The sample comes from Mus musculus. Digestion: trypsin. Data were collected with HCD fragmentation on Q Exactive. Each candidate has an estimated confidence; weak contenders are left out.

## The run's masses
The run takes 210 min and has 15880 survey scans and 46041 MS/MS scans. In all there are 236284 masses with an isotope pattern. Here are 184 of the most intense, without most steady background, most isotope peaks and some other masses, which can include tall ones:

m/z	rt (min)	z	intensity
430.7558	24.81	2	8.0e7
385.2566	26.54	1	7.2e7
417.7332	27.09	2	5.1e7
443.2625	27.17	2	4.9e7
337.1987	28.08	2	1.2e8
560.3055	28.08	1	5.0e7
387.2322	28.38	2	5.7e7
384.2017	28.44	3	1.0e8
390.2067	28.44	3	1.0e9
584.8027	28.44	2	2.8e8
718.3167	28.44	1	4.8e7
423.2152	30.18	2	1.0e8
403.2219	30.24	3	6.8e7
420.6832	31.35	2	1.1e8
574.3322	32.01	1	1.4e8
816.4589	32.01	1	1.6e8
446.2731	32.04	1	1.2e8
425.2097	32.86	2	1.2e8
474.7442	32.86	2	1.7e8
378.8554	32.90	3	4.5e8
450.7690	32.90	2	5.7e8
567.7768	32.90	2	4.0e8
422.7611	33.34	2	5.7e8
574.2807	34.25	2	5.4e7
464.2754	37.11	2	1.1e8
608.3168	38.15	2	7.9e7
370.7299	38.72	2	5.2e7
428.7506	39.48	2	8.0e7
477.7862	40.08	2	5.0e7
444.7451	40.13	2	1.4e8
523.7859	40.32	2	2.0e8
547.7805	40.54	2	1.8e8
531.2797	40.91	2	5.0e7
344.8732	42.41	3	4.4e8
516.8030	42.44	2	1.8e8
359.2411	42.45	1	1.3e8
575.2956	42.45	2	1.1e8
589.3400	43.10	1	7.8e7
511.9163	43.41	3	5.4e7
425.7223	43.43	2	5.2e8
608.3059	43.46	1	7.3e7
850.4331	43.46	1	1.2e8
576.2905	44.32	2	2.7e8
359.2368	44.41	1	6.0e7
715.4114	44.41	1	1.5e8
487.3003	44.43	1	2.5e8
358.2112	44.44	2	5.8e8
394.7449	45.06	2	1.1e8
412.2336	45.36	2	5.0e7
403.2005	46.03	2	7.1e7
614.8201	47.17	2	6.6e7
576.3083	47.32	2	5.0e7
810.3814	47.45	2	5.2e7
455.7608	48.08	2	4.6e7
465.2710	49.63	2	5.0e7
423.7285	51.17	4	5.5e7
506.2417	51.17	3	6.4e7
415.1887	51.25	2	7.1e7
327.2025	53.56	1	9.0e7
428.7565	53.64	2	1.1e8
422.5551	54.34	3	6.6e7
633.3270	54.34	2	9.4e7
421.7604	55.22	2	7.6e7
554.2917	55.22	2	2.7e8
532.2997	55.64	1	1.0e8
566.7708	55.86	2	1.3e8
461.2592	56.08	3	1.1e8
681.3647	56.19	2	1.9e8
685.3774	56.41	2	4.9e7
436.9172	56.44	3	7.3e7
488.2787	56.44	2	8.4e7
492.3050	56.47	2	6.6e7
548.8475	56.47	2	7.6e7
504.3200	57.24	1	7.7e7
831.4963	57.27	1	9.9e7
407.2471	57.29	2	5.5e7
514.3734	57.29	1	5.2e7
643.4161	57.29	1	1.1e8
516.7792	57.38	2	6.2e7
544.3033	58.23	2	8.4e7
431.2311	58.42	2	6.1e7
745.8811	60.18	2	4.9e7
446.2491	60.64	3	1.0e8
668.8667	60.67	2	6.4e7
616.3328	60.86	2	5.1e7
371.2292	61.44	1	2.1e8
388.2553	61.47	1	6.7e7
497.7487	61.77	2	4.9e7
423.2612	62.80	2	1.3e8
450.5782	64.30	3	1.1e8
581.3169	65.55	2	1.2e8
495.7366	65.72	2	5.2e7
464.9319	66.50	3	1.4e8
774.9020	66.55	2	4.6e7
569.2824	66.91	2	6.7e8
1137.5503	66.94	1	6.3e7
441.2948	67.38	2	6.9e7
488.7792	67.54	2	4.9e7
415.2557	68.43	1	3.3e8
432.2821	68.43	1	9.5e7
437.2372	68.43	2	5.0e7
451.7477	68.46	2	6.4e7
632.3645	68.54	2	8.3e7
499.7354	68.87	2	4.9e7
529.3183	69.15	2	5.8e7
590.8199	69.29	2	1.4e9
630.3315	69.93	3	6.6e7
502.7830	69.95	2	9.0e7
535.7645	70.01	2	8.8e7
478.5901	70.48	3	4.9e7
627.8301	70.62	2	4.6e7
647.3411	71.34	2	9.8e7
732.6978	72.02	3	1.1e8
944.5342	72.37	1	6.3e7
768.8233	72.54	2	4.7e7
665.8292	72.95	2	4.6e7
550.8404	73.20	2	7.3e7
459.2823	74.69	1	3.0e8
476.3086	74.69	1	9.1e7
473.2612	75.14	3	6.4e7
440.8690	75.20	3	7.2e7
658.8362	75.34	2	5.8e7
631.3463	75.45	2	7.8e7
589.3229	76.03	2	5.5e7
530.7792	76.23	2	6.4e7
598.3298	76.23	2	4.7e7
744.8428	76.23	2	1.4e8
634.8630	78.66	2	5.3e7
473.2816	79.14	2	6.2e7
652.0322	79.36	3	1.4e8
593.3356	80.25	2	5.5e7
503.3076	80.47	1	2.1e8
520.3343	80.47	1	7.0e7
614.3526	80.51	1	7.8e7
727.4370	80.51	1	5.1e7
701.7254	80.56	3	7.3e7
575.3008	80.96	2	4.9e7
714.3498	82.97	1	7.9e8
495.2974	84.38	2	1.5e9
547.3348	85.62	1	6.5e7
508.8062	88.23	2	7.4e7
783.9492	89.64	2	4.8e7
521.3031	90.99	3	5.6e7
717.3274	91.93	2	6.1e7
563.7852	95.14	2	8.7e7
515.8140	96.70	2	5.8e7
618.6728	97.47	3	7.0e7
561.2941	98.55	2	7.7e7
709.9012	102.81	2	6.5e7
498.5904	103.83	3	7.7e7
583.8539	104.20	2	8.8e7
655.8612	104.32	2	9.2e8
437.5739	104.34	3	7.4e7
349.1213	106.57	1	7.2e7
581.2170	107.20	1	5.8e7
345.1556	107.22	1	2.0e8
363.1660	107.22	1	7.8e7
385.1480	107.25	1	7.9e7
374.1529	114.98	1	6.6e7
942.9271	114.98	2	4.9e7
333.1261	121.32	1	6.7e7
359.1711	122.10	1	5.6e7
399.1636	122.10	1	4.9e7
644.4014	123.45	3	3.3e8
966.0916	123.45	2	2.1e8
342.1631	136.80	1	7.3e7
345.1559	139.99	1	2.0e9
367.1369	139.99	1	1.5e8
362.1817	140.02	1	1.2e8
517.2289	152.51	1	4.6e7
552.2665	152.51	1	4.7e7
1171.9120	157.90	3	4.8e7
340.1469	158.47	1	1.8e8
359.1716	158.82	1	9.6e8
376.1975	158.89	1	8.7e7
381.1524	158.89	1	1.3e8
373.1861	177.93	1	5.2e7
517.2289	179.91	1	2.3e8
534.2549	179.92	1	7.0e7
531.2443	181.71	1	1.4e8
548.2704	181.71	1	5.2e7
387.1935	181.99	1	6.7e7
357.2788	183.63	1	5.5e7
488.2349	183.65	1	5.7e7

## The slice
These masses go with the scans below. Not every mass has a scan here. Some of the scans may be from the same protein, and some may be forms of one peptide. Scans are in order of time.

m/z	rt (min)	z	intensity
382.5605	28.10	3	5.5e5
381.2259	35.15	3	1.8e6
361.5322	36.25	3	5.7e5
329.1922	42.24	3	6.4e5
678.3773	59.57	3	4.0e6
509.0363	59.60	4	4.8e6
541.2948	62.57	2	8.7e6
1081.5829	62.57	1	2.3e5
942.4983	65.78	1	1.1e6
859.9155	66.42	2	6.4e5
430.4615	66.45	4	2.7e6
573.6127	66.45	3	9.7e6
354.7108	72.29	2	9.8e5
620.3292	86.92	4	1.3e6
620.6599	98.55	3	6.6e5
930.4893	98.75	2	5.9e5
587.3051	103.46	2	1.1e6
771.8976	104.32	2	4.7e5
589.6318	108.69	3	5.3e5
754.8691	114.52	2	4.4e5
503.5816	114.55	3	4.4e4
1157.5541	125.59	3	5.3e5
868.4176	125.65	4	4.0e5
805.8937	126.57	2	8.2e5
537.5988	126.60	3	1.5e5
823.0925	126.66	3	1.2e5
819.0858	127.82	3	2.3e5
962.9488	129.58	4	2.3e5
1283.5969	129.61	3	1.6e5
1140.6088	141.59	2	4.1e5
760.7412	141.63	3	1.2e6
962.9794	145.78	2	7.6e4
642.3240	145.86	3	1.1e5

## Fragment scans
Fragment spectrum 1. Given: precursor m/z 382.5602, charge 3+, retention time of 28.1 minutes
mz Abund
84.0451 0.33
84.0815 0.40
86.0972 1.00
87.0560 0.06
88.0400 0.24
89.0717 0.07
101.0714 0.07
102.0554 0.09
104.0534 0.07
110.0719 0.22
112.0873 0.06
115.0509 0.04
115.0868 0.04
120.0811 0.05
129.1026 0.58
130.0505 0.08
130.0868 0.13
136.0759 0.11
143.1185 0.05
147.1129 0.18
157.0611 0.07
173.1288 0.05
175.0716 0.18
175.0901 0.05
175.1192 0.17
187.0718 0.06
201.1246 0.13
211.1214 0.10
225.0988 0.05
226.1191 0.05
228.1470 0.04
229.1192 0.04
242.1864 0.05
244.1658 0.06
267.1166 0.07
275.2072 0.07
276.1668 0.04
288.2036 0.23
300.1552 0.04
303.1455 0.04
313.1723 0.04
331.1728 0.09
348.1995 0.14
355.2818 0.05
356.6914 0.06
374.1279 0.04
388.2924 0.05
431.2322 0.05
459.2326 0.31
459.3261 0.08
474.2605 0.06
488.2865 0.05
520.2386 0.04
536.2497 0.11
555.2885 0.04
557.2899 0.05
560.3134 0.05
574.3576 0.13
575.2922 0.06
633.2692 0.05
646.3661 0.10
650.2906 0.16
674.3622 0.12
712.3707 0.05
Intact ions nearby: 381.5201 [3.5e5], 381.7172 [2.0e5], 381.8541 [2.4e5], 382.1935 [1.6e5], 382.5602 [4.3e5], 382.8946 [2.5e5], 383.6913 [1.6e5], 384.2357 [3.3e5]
Candidate: RSSQLDALKK
Probability: 99%
Protein: Endoplasmic reticulum metallopeptidase 1 (Ermp1, Q3UVK0)
Identified fragments:
- y1, 147.1129
- y2, 275.2072
- y3, 388.2924
- y4, 459.3261
- y5, 574.3576
- b3, 331.1728
- b4, 459.2326
- y1-H2O, 129.1026
- y1-NH3, 130.0868
- b5-NH3, 555.2885
- int(LDA), 300.1552
- imm(Q-NH3), 84.0451
- imm(K-NH3), 84.0815
- imm(L/I), 86.0972
- imm(D), 88.0400
- imm(Q), 101.0714
- imm(R-NH3), 112.0873

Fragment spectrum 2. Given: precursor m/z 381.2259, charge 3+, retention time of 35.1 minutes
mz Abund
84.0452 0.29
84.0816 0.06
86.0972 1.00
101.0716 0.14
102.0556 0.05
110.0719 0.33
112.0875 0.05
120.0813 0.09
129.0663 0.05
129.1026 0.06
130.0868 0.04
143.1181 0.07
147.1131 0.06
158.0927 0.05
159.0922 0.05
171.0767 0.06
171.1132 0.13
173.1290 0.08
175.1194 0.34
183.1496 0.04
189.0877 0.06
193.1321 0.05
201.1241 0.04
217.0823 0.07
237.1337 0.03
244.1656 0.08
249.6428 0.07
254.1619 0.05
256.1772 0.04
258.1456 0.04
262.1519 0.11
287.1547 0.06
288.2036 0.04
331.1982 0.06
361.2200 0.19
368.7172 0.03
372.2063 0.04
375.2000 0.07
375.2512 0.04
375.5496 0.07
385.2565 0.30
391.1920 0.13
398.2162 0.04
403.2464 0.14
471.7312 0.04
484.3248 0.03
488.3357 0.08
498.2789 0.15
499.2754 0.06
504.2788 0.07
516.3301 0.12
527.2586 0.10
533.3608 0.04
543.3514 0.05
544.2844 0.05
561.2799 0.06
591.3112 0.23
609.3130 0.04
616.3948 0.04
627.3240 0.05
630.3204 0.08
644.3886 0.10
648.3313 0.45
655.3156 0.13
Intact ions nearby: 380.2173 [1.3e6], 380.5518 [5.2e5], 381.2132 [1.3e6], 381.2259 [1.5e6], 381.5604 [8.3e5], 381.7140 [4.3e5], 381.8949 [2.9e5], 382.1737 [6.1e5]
Candidate: RVFLQHVSR
Probability: 99%
Protein: Endoplasmic reticulum metallopeptidase 1 (Ermp1, Q3UVK0)
Identified fragments:
- y1, 175.1194
- y2, 262.1519
- y3, 361.2200
- y4, 498.2789
- y4(2+), 249.6428
- b2, 256.1772
- b3, 403.2464
- b4, 516.3301
- b5, 644.3886
- y1-NH3, 158.0927
- y5-NH3, 609.3130
- a3, 375.2512
- a4, 488.3357
- a5, 616.3948
- precursor-NH3(3+), 375.5496
- int(HV), 237.1337
- imm(Q-NH3), 84.0452
- imm(L/I), 86.0972
- imm(Q), 101.0716
- imm(H), 110.0719
- imm(R-NH3), 112.0875
- imm(F), 120.0813

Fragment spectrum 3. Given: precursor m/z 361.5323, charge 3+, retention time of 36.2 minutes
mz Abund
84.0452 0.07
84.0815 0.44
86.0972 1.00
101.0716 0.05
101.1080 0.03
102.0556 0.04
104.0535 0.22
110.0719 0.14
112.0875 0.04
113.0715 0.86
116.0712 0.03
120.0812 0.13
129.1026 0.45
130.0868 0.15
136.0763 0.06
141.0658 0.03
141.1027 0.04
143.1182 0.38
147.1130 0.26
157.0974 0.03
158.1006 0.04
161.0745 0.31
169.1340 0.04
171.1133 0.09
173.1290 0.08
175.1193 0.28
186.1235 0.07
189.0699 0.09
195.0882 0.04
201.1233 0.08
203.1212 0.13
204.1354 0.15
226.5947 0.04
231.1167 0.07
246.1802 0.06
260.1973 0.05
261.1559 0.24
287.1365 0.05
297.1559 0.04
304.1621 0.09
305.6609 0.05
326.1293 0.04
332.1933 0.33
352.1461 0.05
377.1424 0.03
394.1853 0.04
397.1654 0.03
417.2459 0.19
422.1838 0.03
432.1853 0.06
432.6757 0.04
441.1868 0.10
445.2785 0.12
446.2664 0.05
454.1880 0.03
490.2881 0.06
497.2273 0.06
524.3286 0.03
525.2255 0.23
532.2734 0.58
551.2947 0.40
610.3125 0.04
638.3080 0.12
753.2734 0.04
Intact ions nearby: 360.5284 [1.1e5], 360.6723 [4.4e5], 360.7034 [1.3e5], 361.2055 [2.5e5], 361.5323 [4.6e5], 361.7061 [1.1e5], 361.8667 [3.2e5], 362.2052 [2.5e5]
Candidate: MGHAGAIIAGGK
Probability: 99%
Protein: Succinate--CoA ligase [ADP/GDP-forming] subunit alpha, mitochondrial (Suclg1, Q9WUM5)
Identified fragments:
- y1, 147.1130
- y2, 204.1354
- y3, 261.1559
- y4, 332.1933
- y5, 445.2785
- b2, 189.0699
- b3, 326.1293
- b4, 397.1654
- b5, 454.1880
- b6, 525.2255
- b7, 638.3080
- y1-H2O, 129.1026
- y1-NH3, 130.0868
- y2-H2O, 186.1235
- a2, 161.0745
- a6, 497.2273
- a7, 610.3125
- imm(K-NH3), 84.0815
- imm(L/I), 86.0972
- imm(K), 101.1080
- imm(M), 104.0535
- imm(H), 110.0719

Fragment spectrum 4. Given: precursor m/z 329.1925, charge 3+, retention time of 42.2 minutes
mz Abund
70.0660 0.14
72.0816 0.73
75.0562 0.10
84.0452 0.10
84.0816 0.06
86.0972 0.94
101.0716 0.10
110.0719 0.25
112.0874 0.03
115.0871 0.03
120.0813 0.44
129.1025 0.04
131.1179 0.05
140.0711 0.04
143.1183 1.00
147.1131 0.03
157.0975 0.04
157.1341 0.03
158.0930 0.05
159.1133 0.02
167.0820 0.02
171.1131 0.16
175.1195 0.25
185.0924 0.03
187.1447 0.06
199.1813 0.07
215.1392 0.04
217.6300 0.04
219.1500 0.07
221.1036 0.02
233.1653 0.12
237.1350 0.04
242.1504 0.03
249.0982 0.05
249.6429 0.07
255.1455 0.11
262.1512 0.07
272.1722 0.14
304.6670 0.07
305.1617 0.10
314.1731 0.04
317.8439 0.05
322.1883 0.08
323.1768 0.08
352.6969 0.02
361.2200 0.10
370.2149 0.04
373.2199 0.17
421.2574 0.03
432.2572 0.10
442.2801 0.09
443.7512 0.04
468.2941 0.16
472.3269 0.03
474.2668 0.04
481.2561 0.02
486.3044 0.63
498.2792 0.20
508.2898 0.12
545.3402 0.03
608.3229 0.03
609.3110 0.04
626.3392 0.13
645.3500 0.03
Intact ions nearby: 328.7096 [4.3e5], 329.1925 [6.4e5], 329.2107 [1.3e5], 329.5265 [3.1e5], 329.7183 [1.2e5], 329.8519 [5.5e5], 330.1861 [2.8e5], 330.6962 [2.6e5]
Compared with scan 2, the neutral mass is about 156.10 Da lighter. Recurring here: scan 2's y1, y2, y3, y4 and y4(2+).
Candidate: VFLQHVSR
Probability: 99%
Protein: Endoplasmic reticulum metallopeptidase 1 (Ermp1, Q3UVK0)
Identified fragments:
- y1, 175.1195
- y2, 262.1512
- y3, 361.2200
- y4, 498.2792
- y4(2+), 249.6429
- y5, 626.3392
- y6(2+), 370.2149
- y7(2+), 443.7512
- y1-NH3, 158.0930
- y4-NH3, 481.2561
- y5-NH3, 609.3110
- y5-NH3(2+), 305.1617
- b5-NH3, 608.3229
- b5-NH3(2+), 304.6670
- a2, 219.1500
- int(HV), 237.1350
- int(LQ), 242.1504
- imm(V), 72.0816
- imm(Q-NH3), 84.0452
- imm(L/I), 86.0972
- imm(Q), 101.0716
- imm(H), 110.0719
- imm(R-NH3), 112.0874
- imm(F), 120.0813

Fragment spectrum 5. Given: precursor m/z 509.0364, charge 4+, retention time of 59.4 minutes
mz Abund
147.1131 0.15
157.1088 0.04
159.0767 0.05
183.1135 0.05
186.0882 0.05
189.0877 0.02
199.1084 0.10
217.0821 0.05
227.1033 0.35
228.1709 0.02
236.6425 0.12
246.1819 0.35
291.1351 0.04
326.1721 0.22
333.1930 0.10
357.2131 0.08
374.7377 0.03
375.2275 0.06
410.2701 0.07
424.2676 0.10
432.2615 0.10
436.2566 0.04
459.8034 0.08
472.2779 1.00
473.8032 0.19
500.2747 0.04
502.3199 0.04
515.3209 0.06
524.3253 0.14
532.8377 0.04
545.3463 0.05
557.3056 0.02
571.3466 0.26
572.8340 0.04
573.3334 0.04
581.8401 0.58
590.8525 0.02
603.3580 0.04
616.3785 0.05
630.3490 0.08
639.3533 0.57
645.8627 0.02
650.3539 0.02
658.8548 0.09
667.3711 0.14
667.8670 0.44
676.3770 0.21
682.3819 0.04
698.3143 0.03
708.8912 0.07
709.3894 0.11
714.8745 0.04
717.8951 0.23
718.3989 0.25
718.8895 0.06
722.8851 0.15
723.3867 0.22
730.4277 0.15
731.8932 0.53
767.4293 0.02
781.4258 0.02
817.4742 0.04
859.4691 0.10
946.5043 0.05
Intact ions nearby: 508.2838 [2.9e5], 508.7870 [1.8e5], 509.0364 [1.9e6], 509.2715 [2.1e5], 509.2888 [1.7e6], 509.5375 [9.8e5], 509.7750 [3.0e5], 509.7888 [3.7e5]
Candidate: RPLRPQVVTDDGQVPEVK
Probability: 99%
Protein: Adipocyte plasma membrane-associated protein (Apmap, Q9D7N9)
Identified fragments:
- y1, 147.1131
- y2, 246.1819
- y3, 375.2275
- y4, 472.2779
- y4(2+), 236.6425
- y5, 571.3466
- b6(2+), 374.7377
- b7(2+), 424.2676
- b8(2+), 473.8032
- b9(2+), 524.3253
- b10(2+), 581.8401
- b11(2+), 639.3533
- b12(2+), 667.8670
- b13(2+), 731.8932
- b14(2+), 781.4258
- y2-H2O, 228.1709
- y3-H2O, 357.2131
- y6-NH3, 682.3819
- b9-H2O(2+), 515.3209
- b10-H2O(2+), 572.8340
- b11-H2O(2+), 630.3490
- b12-H2O(2+), 658.8548
- b13-H2O(2+), 722.8851
- b13-NH3(2+), 723.3867
- int(GQ), 186.0882
- int(TD-CO), 189.0877
- int(PE-CO), 199.1084
- int(TD), 217.0821
- int(PE), 227.1033
- int(VPE), 326.1721
- b10-H2O(2+) M+1, 573.3334

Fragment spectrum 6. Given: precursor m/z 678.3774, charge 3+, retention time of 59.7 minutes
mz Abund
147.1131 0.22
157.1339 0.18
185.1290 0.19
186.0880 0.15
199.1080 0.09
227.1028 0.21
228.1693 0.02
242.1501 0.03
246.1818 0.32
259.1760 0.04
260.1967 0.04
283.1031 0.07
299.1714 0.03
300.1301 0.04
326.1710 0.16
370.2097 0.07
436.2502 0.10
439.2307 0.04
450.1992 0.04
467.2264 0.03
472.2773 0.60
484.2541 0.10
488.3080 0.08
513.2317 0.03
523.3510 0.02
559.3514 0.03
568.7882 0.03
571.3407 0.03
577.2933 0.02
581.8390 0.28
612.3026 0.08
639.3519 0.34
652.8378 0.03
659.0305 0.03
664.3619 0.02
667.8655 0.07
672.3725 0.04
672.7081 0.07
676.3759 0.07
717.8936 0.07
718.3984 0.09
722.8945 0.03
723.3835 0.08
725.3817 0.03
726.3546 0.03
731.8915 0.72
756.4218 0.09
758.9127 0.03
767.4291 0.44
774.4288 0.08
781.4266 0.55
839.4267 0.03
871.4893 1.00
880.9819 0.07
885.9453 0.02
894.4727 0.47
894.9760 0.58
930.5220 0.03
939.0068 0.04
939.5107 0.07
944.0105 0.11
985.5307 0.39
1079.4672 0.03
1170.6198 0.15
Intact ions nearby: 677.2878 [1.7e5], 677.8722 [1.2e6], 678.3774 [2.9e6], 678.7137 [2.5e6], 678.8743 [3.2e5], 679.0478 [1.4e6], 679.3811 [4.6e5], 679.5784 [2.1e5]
Same neutral mass as scan 5, at another charge and at about the same time. Shared peaks include scan 5's b11(2+), b12(2+), b13(2+), b14(2+), y1, y2, y4 and y5.
Candidate: RPLRPQVVTDDGQVPEVK
Probability: 99%
Protein: Adipocyte plasma membrane-associated protein (Apmap, Q9D7N9)
Identified fragments:
- y1, 147.1131
- y2, 246.1818
- y4, 472.2773
- y5, 571.3407
- y7, 756.4218
- y17(2+), 939.0068
- b4, 523.3510
- b10(2+), 581.8390
- b11(2+), 639.3519
- b12(2+), 667.8655
- b13(2+), 731.8915
- b14(2+), 781.4266
- b16(2+), 894.4727
- b17(2+), 944.0105
- y2-H2O, 228.1693
- b13-H2O(2+), 722.8945
- b13-NH3(2+), 723.3835
- precursor-H2O(3+), 672.3725
- precursor-NH3(3+), 672.7081
- int(GQ), 186.0880
- int(PE-CO), 199.1080
- int(PE), 227.1028
- int(VPE), 326.1710
- b16(2+) M+1, 894.9760
- y17(2+) M+1, 939.5107

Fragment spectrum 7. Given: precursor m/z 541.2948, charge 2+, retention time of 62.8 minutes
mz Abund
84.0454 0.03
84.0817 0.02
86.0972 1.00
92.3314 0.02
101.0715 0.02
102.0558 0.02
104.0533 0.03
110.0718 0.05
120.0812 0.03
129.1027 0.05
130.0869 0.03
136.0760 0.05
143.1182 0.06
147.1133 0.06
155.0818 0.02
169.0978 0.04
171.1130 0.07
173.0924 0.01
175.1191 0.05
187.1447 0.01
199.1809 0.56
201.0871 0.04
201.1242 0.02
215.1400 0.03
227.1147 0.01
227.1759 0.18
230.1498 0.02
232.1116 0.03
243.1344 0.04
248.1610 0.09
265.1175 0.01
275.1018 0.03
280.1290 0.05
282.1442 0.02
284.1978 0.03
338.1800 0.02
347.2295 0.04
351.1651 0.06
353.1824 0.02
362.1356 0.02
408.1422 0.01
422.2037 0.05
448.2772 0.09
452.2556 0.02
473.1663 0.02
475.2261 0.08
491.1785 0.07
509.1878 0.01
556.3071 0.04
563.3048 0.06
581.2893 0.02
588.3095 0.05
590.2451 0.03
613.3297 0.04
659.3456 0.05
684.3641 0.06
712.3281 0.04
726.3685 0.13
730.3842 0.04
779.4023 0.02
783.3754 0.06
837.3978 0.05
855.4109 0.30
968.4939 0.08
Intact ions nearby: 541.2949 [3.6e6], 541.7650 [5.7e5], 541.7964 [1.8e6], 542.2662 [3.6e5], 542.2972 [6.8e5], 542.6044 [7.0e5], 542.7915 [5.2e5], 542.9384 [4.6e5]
Candidate: LLEYDTVTK
Probability: 99%
Protein: Adipocyte plasma membrane-associated protein (Apmap, Q9D7N9)
Identified fragments:
- y1, 147.1133
- y2, 248.1610
- y3, 347.2295
- y4, 448.2772
- y5, 563.3048
- y6, 726.3685
- y7, 855.4109
- y8, 968.4939
- b2, 227.1759
- y1-H2O, 129.1027
- y1-NH3, 130.0869
- y2-H2O, 230.1498
- y7-H2O, 837.3978
- a2, 199.1809
- int(TV), 201.1242
- int(LE-CO), 215.1400
- int(LE), 243.1344
- int(EYD), 408.1422
- int(EYDT), 509.1878
- imm(E-H2O), 84.0454
- imm(K-NH3), 84.0817
- imm(L/I), 86.0972
- imm(E), 102.0558
- imm(Y), 136.0760

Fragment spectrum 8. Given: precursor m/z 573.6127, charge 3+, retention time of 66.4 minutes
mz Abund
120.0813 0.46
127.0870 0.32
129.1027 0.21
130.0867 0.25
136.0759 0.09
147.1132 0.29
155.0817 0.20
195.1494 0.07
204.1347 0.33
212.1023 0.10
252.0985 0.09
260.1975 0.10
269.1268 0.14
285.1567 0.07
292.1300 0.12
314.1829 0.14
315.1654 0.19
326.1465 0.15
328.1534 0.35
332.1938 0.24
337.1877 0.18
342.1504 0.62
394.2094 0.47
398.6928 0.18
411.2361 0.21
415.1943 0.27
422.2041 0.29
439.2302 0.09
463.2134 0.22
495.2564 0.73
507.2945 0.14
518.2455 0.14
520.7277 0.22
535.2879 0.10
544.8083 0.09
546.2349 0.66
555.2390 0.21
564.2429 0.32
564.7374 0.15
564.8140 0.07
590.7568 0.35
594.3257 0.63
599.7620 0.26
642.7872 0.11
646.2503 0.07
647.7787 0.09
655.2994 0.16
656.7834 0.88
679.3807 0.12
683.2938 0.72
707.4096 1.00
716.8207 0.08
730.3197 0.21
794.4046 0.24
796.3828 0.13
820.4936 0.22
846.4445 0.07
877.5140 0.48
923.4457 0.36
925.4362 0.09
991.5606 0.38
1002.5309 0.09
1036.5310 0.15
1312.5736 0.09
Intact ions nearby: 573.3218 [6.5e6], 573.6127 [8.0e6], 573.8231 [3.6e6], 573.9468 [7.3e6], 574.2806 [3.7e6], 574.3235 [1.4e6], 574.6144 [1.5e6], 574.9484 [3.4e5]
Candidate: REEMHLEDSANFIK
Probability: 99%
Protein: Sarcoplasmic/endoplasmic reticulum calcium ATPase 2 (Atp2a2, O55143)
Identified fragments:
- y1, 147.1132
- y2, 260.1975
- y3(2+), 204.1347
- y6, 679.3807
- y7, 794.4046
- y8, 923.4457
- y9, 1036.5310
- b3, 415.1943
- b4, 546.2349
- b5, 683.2938
- b5(2+), 342.1504
- b6, 796.3828
- b6(2+), 398.6928
- b7(2+), 463.2134
- b8(2+), 520.7277
- b9(2+), 564.2429
- b10(2+), 599.7620
- b11(2+), 656.7834
- b12(2+), 730.3197
- y1-H2O, 129.1027
- y1-NH3, 130.0867
- b2-NH3, 269.1268
- b9-H2O(2+), 555.2390
- b10-H2O(2+), 590.7568
- b11-H2O(2+), 647.7787
- a5, 655.2994
- imm(F), 120.0813
Probably co-isolated: GPNGLLVYQGK/2 at m/z 573.32, with b2 155.0817, b4 326.1465, y3 332.1938, b5 439.2302, y4 495.2564, y5 594.3257, y6 707.4096, y7 820.4936, y8 877.5140, y9 991.5606

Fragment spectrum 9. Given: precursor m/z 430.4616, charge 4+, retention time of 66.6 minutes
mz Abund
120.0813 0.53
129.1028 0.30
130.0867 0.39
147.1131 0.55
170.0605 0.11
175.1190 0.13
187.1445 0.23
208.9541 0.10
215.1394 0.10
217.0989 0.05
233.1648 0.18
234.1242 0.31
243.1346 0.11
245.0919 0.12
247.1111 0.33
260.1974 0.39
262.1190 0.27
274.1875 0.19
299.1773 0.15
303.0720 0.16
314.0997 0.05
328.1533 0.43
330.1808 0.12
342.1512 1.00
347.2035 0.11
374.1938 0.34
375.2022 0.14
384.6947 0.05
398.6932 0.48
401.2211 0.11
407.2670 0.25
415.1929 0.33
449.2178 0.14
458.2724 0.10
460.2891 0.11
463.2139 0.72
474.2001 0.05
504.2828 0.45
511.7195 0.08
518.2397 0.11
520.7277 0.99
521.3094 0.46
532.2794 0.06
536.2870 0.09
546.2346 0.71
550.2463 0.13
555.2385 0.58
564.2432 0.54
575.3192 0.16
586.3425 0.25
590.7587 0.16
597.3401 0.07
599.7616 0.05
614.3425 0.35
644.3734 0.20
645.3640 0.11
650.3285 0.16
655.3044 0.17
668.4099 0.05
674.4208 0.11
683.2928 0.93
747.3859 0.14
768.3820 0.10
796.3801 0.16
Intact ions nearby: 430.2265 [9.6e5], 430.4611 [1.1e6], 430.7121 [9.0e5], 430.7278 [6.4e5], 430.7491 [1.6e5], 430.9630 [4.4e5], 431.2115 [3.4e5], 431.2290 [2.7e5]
Same neutral mass as scan 8, at another charge and at about the same time. Shared peaks include scan 8's b6, b6(2+), b7(2+), b8(2+), b9(2+), b10(2+), y1 and y2.
Candidate: REEMHLEDSANFIK
Probability: 99%
Protein: Sarcoplasmic/endoplasmic reticulum calcium ATPase 2 (Atp2a2, O55143)
Identified fragments:
- y1, 147.1131
- y2, 260.1974
- y3, 407.2670
- y4, 521.3094
- b3, 415.1929
- b4, 546.2346
- b5, 683.2928
- b5(2+), 342.1512
- b6, 796.3801
- b6(2+), 398.6932
- b7(2+), 463.2139
- b8(2+), 520.7277
- b9(2+), 564.2432
- b10(2+), 599.7616
- y1-H2O, 129.1028
- y1-NH3, 130.0867
- y4-NH3, 504.2828
- y5-NH3, 575.3192
- b8-H2O(2+), 511.7195
- b9-H2O(2+), 555.2385
- b10-H2O(2+), 590.7587
- a4, 518.2397
- a6, 768.3820
- int(LE-CO), 215.1394
- int(NF-CO), 234.1242
- int(LE), 243.1346
- int(NF), 262.1190
- int(NFI), 375.2022
- imm(F), 120.0813

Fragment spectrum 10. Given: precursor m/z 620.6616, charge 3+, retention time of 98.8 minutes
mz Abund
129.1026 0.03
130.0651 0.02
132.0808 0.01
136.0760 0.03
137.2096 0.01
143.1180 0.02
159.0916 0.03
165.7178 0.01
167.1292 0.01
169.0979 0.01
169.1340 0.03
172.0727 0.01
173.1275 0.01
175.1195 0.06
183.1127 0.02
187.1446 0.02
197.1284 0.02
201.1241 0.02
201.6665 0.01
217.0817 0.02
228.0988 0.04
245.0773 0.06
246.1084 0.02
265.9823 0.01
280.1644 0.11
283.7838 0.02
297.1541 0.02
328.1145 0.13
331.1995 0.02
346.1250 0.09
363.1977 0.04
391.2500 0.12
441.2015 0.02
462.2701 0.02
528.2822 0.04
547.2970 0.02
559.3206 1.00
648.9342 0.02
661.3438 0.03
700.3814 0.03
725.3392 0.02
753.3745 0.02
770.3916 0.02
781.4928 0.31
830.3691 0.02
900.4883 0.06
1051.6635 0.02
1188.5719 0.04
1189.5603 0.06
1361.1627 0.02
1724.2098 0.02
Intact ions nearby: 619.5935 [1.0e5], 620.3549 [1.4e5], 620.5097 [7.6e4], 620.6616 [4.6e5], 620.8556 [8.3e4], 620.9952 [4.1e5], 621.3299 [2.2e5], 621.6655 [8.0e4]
Candidate: GSTLSQWSLGNGIPVTSR
Probability: 90%
Protein: Endoplasmic reticulum metallopeptidase 1 (Ermp1, Q3UVK0)
Identified fragments:
- y1, 175.1195
- y3, 363.1977
- y4, 462.2701
- y5, 559.3206
- y5(2+), 280.1644
- y9, 900.4883
- b3, 246.1084
- b12, 1188.5719
- b3-H2O, 228.0988
- b8-NH3, 830.3691
- int(PV-CO), 169.1340
- int(GN), 172.0727
- int(LS-CO), 173.1275
- int(LS-H2O), 183.1127
- int(PV), 197.1284
- int(LS), 201.1241
- imm(W), 159.0916

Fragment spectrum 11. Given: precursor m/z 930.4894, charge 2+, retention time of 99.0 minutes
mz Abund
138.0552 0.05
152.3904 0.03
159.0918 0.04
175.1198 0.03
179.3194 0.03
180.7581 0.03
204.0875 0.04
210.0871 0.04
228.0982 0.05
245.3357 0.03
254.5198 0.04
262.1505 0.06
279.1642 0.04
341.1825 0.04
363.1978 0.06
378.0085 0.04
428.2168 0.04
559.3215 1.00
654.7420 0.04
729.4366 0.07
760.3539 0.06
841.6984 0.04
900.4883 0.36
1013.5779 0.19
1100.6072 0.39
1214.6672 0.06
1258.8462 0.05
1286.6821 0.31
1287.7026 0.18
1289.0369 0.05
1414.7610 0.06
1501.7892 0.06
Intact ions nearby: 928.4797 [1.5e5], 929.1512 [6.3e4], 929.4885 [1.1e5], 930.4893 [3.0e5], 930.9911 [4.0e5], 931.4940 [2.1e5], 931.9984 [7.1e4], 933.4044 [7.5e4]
The same neutral mass as scan 10, in a different charge state and at about the same time. Shared peaks include scan 10's y1, y3, y5 and y9.
Candidate: GSTLSQWSLGNGIPVTSR
Probability: 99%
Protein: Endoplasmic reticulum metallopeptidase 1 (Ermp1, Q3UVK0)
Identified fragments:
- y1, 175.1198
- y2, 262.1505
- y3, 363.1978
- y5, 559.3215
- y7, 729.4366
- y9, 900.4883
- y10, 1013.5779
- y11, 1100.6072
- y12, 1286.6821
- y13, 1414.7610
- y14, 1501.7892
- b7, 760.3539
- b3-H2O, 228.0982
- b4-H2O, 341.1825
- b5-H2O, 428.2168
- imm(W), 159.0918

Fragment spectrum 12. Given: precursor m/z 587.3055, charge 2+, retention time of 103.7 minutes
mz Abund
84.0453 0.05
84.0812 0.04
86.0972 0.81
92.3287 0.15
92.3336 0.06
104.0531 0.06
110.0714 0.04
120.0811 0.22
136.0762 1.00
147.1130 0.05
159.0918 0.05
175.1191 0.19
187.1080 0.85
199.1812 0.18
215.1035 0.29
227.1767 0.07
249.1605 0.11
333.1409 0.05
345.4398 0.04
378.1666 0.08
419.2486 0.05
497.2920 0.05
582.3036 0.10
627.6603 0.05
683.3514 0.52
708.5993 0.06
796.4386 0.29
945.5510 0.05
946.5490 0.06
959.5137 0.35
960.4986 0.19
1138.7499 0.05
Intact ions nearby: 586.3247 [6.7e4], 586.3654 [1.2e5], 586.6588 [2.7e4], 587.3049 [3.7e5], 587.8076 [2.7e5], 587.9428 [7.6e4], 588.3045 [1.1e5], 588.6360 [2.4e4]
Candidate: DVYLTYMLR
Probability: 99%
Protein: TraB domain-containing protein (Trabd, Q99JY4)
Identified fragments:
- y1, 175.1191
- y3, 419.2486
- y4, 582.3036
- y5, 683.3514
- y6, 796.4386
- y7, 959.5137
- b2, 215.1035
- b3, 378.1666
- a2, 187.1080
- imm(L/I), 86.0972
- imm(M), 104.0531
- imm(Y), 136.0762

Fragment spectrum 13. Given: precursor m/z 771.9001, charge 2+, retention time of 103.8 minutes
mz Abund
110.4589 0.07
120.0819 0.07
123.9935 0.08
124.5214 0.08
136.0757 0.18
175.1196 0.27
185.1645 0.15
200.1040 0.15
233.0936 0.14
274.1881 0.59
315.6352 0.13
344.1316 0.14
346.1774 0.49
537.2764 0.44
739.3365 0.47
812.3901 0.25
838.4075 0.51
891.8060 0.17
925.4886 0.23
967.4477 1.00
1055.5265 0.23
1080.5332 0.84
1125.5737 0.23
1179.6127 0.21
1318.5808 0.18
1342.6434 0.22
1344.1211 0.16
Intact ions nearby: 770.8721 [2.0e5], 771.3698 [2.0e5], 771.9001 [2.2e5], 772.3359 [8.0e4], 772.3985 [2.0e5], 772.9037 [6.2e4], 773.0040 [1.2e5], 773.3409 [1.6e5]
Candidate: YSLVLEVSDSGAFR
Probability: 99%
Protein: Adipocyte plasma membrane-associated protein (Apmap, Q9D7N9)
Identified fragments:
- y1, 175.1196
- y5, 537.2764
- y7, 739.3365
- y8, 838.4075
- y9, 967.4477
- y10, 1080.5332
- y11, 1179.6127
- b2-H2O, 233.0936
- b3-H2O, 346.1774
- imm(F), 120.0819
- imm(Y), 136.0757

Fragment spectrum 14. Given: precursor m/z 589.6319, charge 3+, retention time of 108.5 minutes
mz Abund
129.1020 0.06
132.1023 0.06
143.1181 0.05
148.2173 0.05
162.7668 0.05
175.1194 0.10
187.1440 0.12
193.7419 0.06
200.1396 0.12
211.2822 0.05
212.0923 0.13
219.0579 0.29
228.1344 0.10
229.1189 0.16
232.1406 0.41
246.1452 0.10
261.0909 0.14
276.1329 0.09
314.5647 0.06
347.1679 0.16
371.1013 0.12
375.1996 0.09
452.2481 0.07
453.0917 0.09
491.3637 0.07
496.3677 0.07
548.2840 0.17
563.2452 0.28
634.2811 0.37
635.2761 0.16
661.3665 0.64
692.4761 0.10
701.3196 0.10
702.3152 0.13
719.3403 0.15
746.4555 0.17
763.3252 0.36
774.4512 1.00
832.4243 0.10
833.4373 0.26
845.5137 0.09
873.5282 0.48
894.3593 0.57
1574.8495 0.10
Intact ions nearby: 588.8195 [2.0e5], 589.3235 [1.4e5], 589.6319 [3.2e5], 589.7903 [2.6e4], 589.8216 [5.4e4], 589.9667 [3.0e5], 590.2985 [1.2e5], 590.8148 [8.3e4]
Candidate: RDYLLLVMEATDDGR
Probability: 99%
Protein: Adipocyte plasma membrane-associated protein (Apmap, Q9D7N9)
Identified fragments:
- y1, 175.1194
- y2, 232.1406
- y3, 347.1679
- y5, 563.2452
- y6, 634.2811
- y7, 763.3252
- y8, 894.3593
- b4, 548.2840
- b5, 661.3665
- b6, 774.4512
- b7, 873.5282
- a6, 746.4555
- int(ME), 261.0909

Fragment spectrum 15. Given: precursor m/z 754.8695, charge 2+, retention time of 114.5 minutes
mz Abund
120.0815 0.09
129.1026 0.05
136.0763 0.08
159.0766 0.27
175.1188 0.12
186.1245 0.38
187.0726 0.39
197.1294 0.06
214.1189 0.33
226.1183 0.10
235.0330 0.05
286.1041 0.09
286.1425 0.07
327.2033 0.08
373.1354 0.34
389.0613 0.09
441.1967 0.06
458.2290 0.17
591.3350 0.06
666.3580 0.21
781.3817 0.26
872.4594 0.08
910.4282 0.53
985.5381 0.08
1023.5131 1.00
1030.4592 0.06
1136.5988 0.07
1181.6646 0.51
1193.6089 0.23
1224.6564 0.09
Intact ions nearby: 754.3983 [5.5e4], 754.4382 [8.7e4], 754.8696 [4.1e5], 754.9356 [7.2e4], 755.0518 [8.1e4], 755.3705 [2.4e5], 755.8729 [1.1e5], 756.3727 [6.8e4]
Candidate: DAEGILEDLQSYR
Probability: 99%
Protein: CYFIP-related Rac1 interactor B (Cyrib, Q921M7)
Identified fragments:
- y1, 175.1188
- y5, 666.3580
- y6, 781.3817
- y7, 910.4282
- y8, 1023.5131
- y9, 1136.5988
- y10, 1193.6089
- b2, 187.0726
- b4, 373.1354
- a2, 159.0766
- imm(Y), 136.0763

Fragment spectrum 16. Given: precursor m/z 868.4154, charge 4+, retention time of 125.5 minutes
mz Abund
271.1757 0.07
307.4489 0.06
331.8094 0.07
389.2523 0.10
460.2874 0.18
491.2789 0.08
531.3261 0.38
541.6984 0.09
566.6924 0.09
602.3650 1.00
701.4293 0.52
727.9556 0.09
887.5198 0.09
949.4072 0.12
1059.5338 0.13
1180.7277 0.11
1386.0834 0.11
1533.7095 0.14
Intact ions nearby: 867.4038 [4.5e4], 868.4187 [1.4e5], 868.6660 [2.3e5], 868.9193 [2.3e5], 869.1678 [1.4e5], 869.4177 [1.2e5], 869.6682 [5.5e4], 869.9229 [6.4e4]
Candidate: GGADMFVENMPGFPDNIRPSSSGGYWVAAATIR
Probability: 60%
Protein: Adipocyte plasma membrane-associated protein (Apmap, Q9D7N9), if the peptide is right
Identified fragments:
- y3, 389.2523
- y4, 460.2874
- y5, 531.3261
- y6, 602.3650
- y7, 701.4293
- y8, 887.5198
- y20(2+), 1059.5338
- y2-NH3, 271.1757

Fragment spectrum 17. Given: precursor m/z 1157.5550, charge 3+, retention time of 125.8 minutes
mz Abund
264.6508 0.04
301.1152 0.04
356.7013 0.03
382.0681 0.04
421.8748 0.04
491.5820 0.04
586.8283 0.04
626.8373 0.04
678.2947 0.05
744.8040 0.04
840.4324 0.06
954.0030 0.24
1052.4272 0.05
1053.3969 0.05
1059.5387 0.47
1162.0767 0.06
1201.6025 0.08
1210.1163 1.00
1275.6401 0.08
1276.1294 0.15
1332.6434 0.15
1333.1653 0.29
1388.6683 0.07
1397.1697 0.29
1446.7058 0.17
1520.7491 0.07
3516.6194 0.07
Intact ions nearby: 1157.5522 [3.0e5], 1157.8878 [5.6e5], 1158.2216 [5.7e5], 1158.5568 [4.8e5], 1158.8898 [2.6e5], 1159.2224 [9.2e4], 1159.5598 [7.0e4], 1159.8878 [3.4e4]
Candidate: GGADMFVENMPGFPDNIRPSSSGGYWVAAATIR
Probability: 60%
Protein: Adipocyte plasma membrane-associated protein (Apmap, Q9D7N9), if the peptide is right
Identified fragments:
- y20(2+), 1059.5387
- y23(2+), 1210.1163
- y24(2+), 1275.6401
- y25(2+), 1332.6434
- y26(2+), 1397.1697
- y27(2+), 1446.7058
- b4, 301.1152
- b7, 678.2947
- b10, 1052.4272
- y23-NH3(2+), 1201.6025
- y26-NH3(2+), 1388.6683

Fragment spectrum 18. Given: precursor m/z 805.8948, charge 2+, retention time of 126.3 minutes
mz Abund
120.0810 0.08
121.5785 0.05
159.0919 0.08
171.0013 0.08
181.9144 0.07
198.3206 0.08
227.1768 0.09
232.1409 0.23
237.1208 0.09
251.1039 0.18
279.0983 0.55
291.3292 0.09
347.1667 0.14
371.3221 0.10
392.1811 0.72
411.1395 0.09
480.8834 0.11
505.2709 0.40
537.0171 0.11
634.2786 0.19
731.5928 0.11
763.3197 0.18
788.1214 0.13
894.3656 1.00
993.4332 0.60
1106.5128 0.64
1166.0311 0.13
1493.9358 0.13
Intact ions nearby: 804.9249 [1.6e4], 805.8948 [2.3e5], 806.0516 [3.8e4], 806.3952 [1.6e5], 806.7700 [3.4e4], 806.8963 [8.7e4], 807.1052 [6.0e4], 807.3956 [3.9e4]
Relative to scan 14, this peptide measures about 156.10 Da lighter. The peaks in common include that scan's y2, y3, y6, y7 and y8. Moved by the same mass: that scan's b4 to 392.1811 (b3 here), b5 to 505.2709 (b4 here).
Candidate: DYLLLVMEATDDGR
Probability: 99%
Protein: Adipocyte plasma membrane-associated protein (Apmap, Q9D7N9)
Identified fragments:
- y2, 232.1409
- y3, 347.1667
- y6, 634.2786
- y7, 763.3197
- y8, 894.3656
- y9, 993.4332
- y10, 1106.5128
- b2, 279.0983
- b3, 392.1811
- b4, 505.2709
- a2, 251.1039
- int(LL), 227.1768

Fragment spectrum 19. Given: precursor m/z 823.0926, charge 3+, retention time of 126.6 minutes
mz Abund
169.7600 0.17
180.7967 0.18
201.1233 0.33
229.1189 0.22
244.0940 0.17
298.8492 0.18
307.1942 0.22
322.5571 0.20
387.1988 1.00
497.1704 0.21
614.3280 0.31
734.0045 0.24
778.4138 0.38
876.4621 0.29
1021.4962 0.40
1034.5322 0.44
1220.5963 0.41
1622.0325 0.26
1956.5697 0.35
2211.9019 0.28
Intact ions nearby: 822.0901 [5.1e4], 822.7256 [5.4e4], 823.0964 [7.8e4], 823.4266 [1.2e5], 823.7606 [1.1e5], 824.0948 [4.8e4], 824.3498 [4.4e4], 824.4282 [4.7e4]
Candidate: EGHIEIVQDLLDAGTYVNIPDR
Probability: 90%
Protein: Kinase D-interacting substrate of 220 kDa (Kidins220, E9Q9B7)
Identified fragments:
- y3, 387.1988
- y5, 614.3280
- y7, 876.4621
- y9, 1034.5322
- y11, 1220.5963
- b7, 778.4138
- b9, 1021.4962
- int(DL-CO), 201.1233
- int(DL), 229.1189
- int(QD), 244.0940

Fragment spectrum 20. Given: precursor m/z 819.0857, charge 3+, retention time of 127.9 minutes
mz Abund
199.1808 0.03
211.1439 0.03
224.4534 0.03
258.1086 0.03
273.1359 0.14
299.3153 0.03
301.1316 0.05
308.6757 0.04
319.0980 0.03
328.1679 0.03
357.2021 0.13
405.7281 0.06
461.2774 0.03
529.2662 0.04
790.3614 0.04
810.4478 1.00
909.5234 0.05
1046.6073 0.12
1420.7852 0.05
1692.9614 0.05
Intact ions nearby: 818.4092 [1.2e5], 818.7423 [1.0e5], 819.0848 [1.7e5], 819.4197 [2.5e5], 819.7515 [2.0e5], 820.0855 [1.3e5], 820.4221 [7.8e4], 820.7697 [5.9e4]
Candidate: NWSTDLNIQEIMTVPPPSISGR
Probability: 60%
Protein: TraB domain-containing protein (Trabd, Q99JY4), if the peptide is right
Identified fragments:
- y6(2+), 308.6757
- y7(2+), 357.2021
- y8, 810.4478
- y8(2+), 405.7281
- y9, 909.5234
- b2, 301.1316
- a2, 273.1359
- int(QE), 258.1086

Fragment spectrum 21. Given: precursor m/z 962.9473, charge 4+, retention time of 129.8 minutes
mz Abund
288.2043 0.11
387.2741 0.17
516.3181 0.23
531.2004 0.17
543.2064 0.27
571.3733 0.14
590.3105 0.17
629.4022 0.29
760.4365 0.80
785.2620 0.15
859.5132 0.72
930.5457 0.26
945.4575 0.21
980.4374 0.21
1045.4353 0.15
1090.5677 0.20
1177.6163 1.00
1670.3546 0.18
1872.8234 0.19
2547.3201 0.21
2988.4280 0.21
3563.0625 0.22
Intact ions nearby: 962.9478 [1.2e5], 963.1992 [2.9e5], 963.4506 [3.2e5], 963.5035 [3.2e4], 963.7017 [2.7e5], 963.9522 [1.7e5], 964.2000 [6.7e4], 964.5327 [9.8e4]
Candidate: DGAESAILANC(cam)HFDSVANSPGASDDAVSC(cam)AVMLEVLR
Probability: 90%
Protein: Endoplasmic reticulum metallopeptidase 1 (Ermp1, Q3UVK0)
Identified fragments:
- y2, 288.2043
- y3, 387.2741
- y4, 516.3181
- y5, 629.4022
- y6, 760.4365
- y7, 859.5132
- y8, 930.5457
- y9, 1090.5677
- y10, 1177.6163
- y18(2+), 945.4575
- b6, 531.2004
- b18, 1872.8234
- b19(2+), 980.4374
- int(PGASDD), 543.2064

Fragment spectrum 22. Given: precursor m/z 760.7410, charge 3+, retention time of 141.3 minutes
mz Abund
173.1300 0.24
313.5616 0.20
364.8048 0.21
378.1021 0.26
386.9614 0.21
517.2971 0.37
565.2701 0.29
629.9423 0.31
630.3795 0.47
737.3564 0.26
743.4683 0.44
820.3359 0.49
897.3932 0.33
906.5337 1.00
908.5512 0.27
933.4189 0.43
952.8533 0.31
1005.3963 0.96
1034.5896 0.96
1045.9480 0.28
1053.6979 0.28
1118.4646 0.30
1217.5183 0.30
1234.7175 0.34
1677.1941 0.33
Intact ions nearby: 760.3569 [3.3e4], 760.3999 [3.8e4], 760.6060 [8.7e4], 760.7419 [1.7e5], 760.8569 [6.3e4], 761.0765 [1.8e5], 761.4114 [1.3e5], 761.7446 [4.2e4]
Candidate: TTGSTENEILTVQYLLEQIK
Probability: 90%
Protein: Endoplasmic reticulum metallopeptidase 1 (Ermp1, Q3UVK0)
Identified fragments:
- y4, 517.2971
- y5, 630.3795
- y6, 743.4683
- y7, 906.5337
- y8, 1034.5896
- y10, 1234.7175
- b8, 820.3359
- b9, 933.4189

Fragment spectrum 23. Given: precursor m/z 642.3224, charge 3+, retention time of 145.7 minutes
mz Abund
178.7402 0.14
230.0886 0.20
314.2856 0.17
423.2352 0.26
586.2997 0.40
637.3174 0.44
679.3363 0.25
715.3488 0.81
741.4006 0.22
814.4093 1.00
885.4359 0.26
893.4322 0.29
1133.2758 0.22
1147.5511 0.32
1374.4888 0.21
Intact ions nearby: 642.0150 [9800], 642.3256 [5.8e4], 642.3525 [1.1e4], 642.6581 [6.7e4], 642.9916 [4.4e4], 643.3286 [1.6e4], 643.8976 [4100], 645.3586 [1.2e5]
Candidate: QQPPDLVDFAVEYFTR
Probability: 99%
Protein: cAMP-dependent protein kinase type II-alpha regulatory subunit (Prkar2a, P12367)
Identified fragments:
- y3, 423.2352
- y4, 586.2997
- y5, 715.3488
- y6, 814.4093
- y7, 885.4359
- y9, 1147.5511
- b6, 679.3363
- b8, 893.4322
- int(PPDLVD), 637.3174

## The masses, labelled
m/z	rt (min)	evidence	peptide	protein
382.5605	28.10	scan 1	RSSQLDALKK	Ermp1
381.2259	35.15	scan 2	RVFLQHVSR	Ermp1
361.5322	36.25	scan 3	MGHAGAIIAGGK	Suclg1
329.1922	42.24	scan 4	VFLQHVSR	Ermp1
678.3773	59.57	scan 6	RPLRPQVVTDDGQVPEVK	Apmap
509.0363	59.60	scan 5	RPLRPQVVTDDGQVPEVK	Apmap
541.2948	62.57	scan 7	LLEYDTVTK	Apmap
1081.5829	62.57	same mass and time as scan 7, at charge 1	LLEYDTVTK	Apmap
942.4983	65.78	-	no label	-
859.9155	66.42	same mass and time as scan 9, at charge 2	REEMHLEDSANFIK	Atp2a2
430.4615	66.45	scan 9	REEMHLEDSANFIK	Atp2a2
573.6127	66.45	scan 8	REEMHLEDSANFIK	Atp2a2
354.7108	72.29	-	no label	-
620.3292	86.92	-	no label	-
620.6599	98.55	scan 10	GSTLSQWSLGNGIPVTSR	Ermp1
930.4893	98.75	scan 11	GSTLSQWSLGNGIPVTSR	Ermp1
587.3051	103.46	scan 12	DVYLTYMLR	Trabd
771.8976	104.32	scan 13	YSLVLEVSDSGAFR	Apmap
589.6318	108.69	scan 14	RDYLLLVMEATDDGR	Apmap
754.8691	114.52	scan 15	DAEGILEDLQSYR	Cyrib
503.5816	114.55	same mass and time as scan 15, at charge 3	DAEGILEDLQSYR	Cyrib
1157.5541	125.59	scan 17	GGADMFVENMPGFPDNIRPSSSGGYWVAAATIR (uncertain)	Apmap, if the peptide is right
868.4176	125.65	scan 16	GGADMFVENMPGFPDNIRPSSSGGYWVAAATIR (uncertain)	Apmap, if the peptide is right
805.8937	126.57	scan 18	DYLLLVMEATDDGR	Apmap
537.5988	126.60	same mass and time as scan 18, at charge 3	DYLLLVMEATDDGR	Apmap
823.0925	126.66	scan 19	EGHIEIVQDLLDAGTYVNIPDR	Kidins220
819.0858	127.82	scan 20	NWSTDLNIQEIMTVPPPSISGR (uncertain)	Trabd, if the peptide is right
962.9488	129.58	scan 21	DGAESAILANC(cam)HFDSVANSPGASDDAVSC(cam)AVMLEVLR	Ermp1
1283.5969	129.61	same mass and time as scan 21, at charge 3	DGAESAILANC(cam)HFDSVANSPGASDDAVSC(cam)AVMLEVLR	Ermp1
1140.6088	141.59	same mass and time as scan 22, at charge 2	TTGSTENEILTVQYLLEQIK	Ermp1
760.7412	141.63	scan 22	TTGSTENEILTVQYLLEQIK	Ermp1
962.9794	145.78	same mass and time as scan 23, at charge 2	QQPPDLVDFAVEYFTR	Prkar2a
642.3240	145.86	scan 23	QQPPDLVDFAVEYFTR	Prkar2a

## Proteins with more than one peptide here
- Scans 1, 2, 4, 10, 11, 21 and 22: 6 peptides of Endoplasmic reticulum metallopeptidase 1 (Ermp1, Q3UVK0). These scans cover residues 120-139, 188-224, 679-687, 803-820 and 869-878 of its 898 residues.
- Scans 5, 6, 7, 13, 14 and 18: 5 peptides of Adipocyte plasma membrane-associated protein (Apmap, Q9D7N9). These scans cover residues 11-28, 223-246 and 360-373 of its 415 residues. Scans 16 and 17 may belong here too.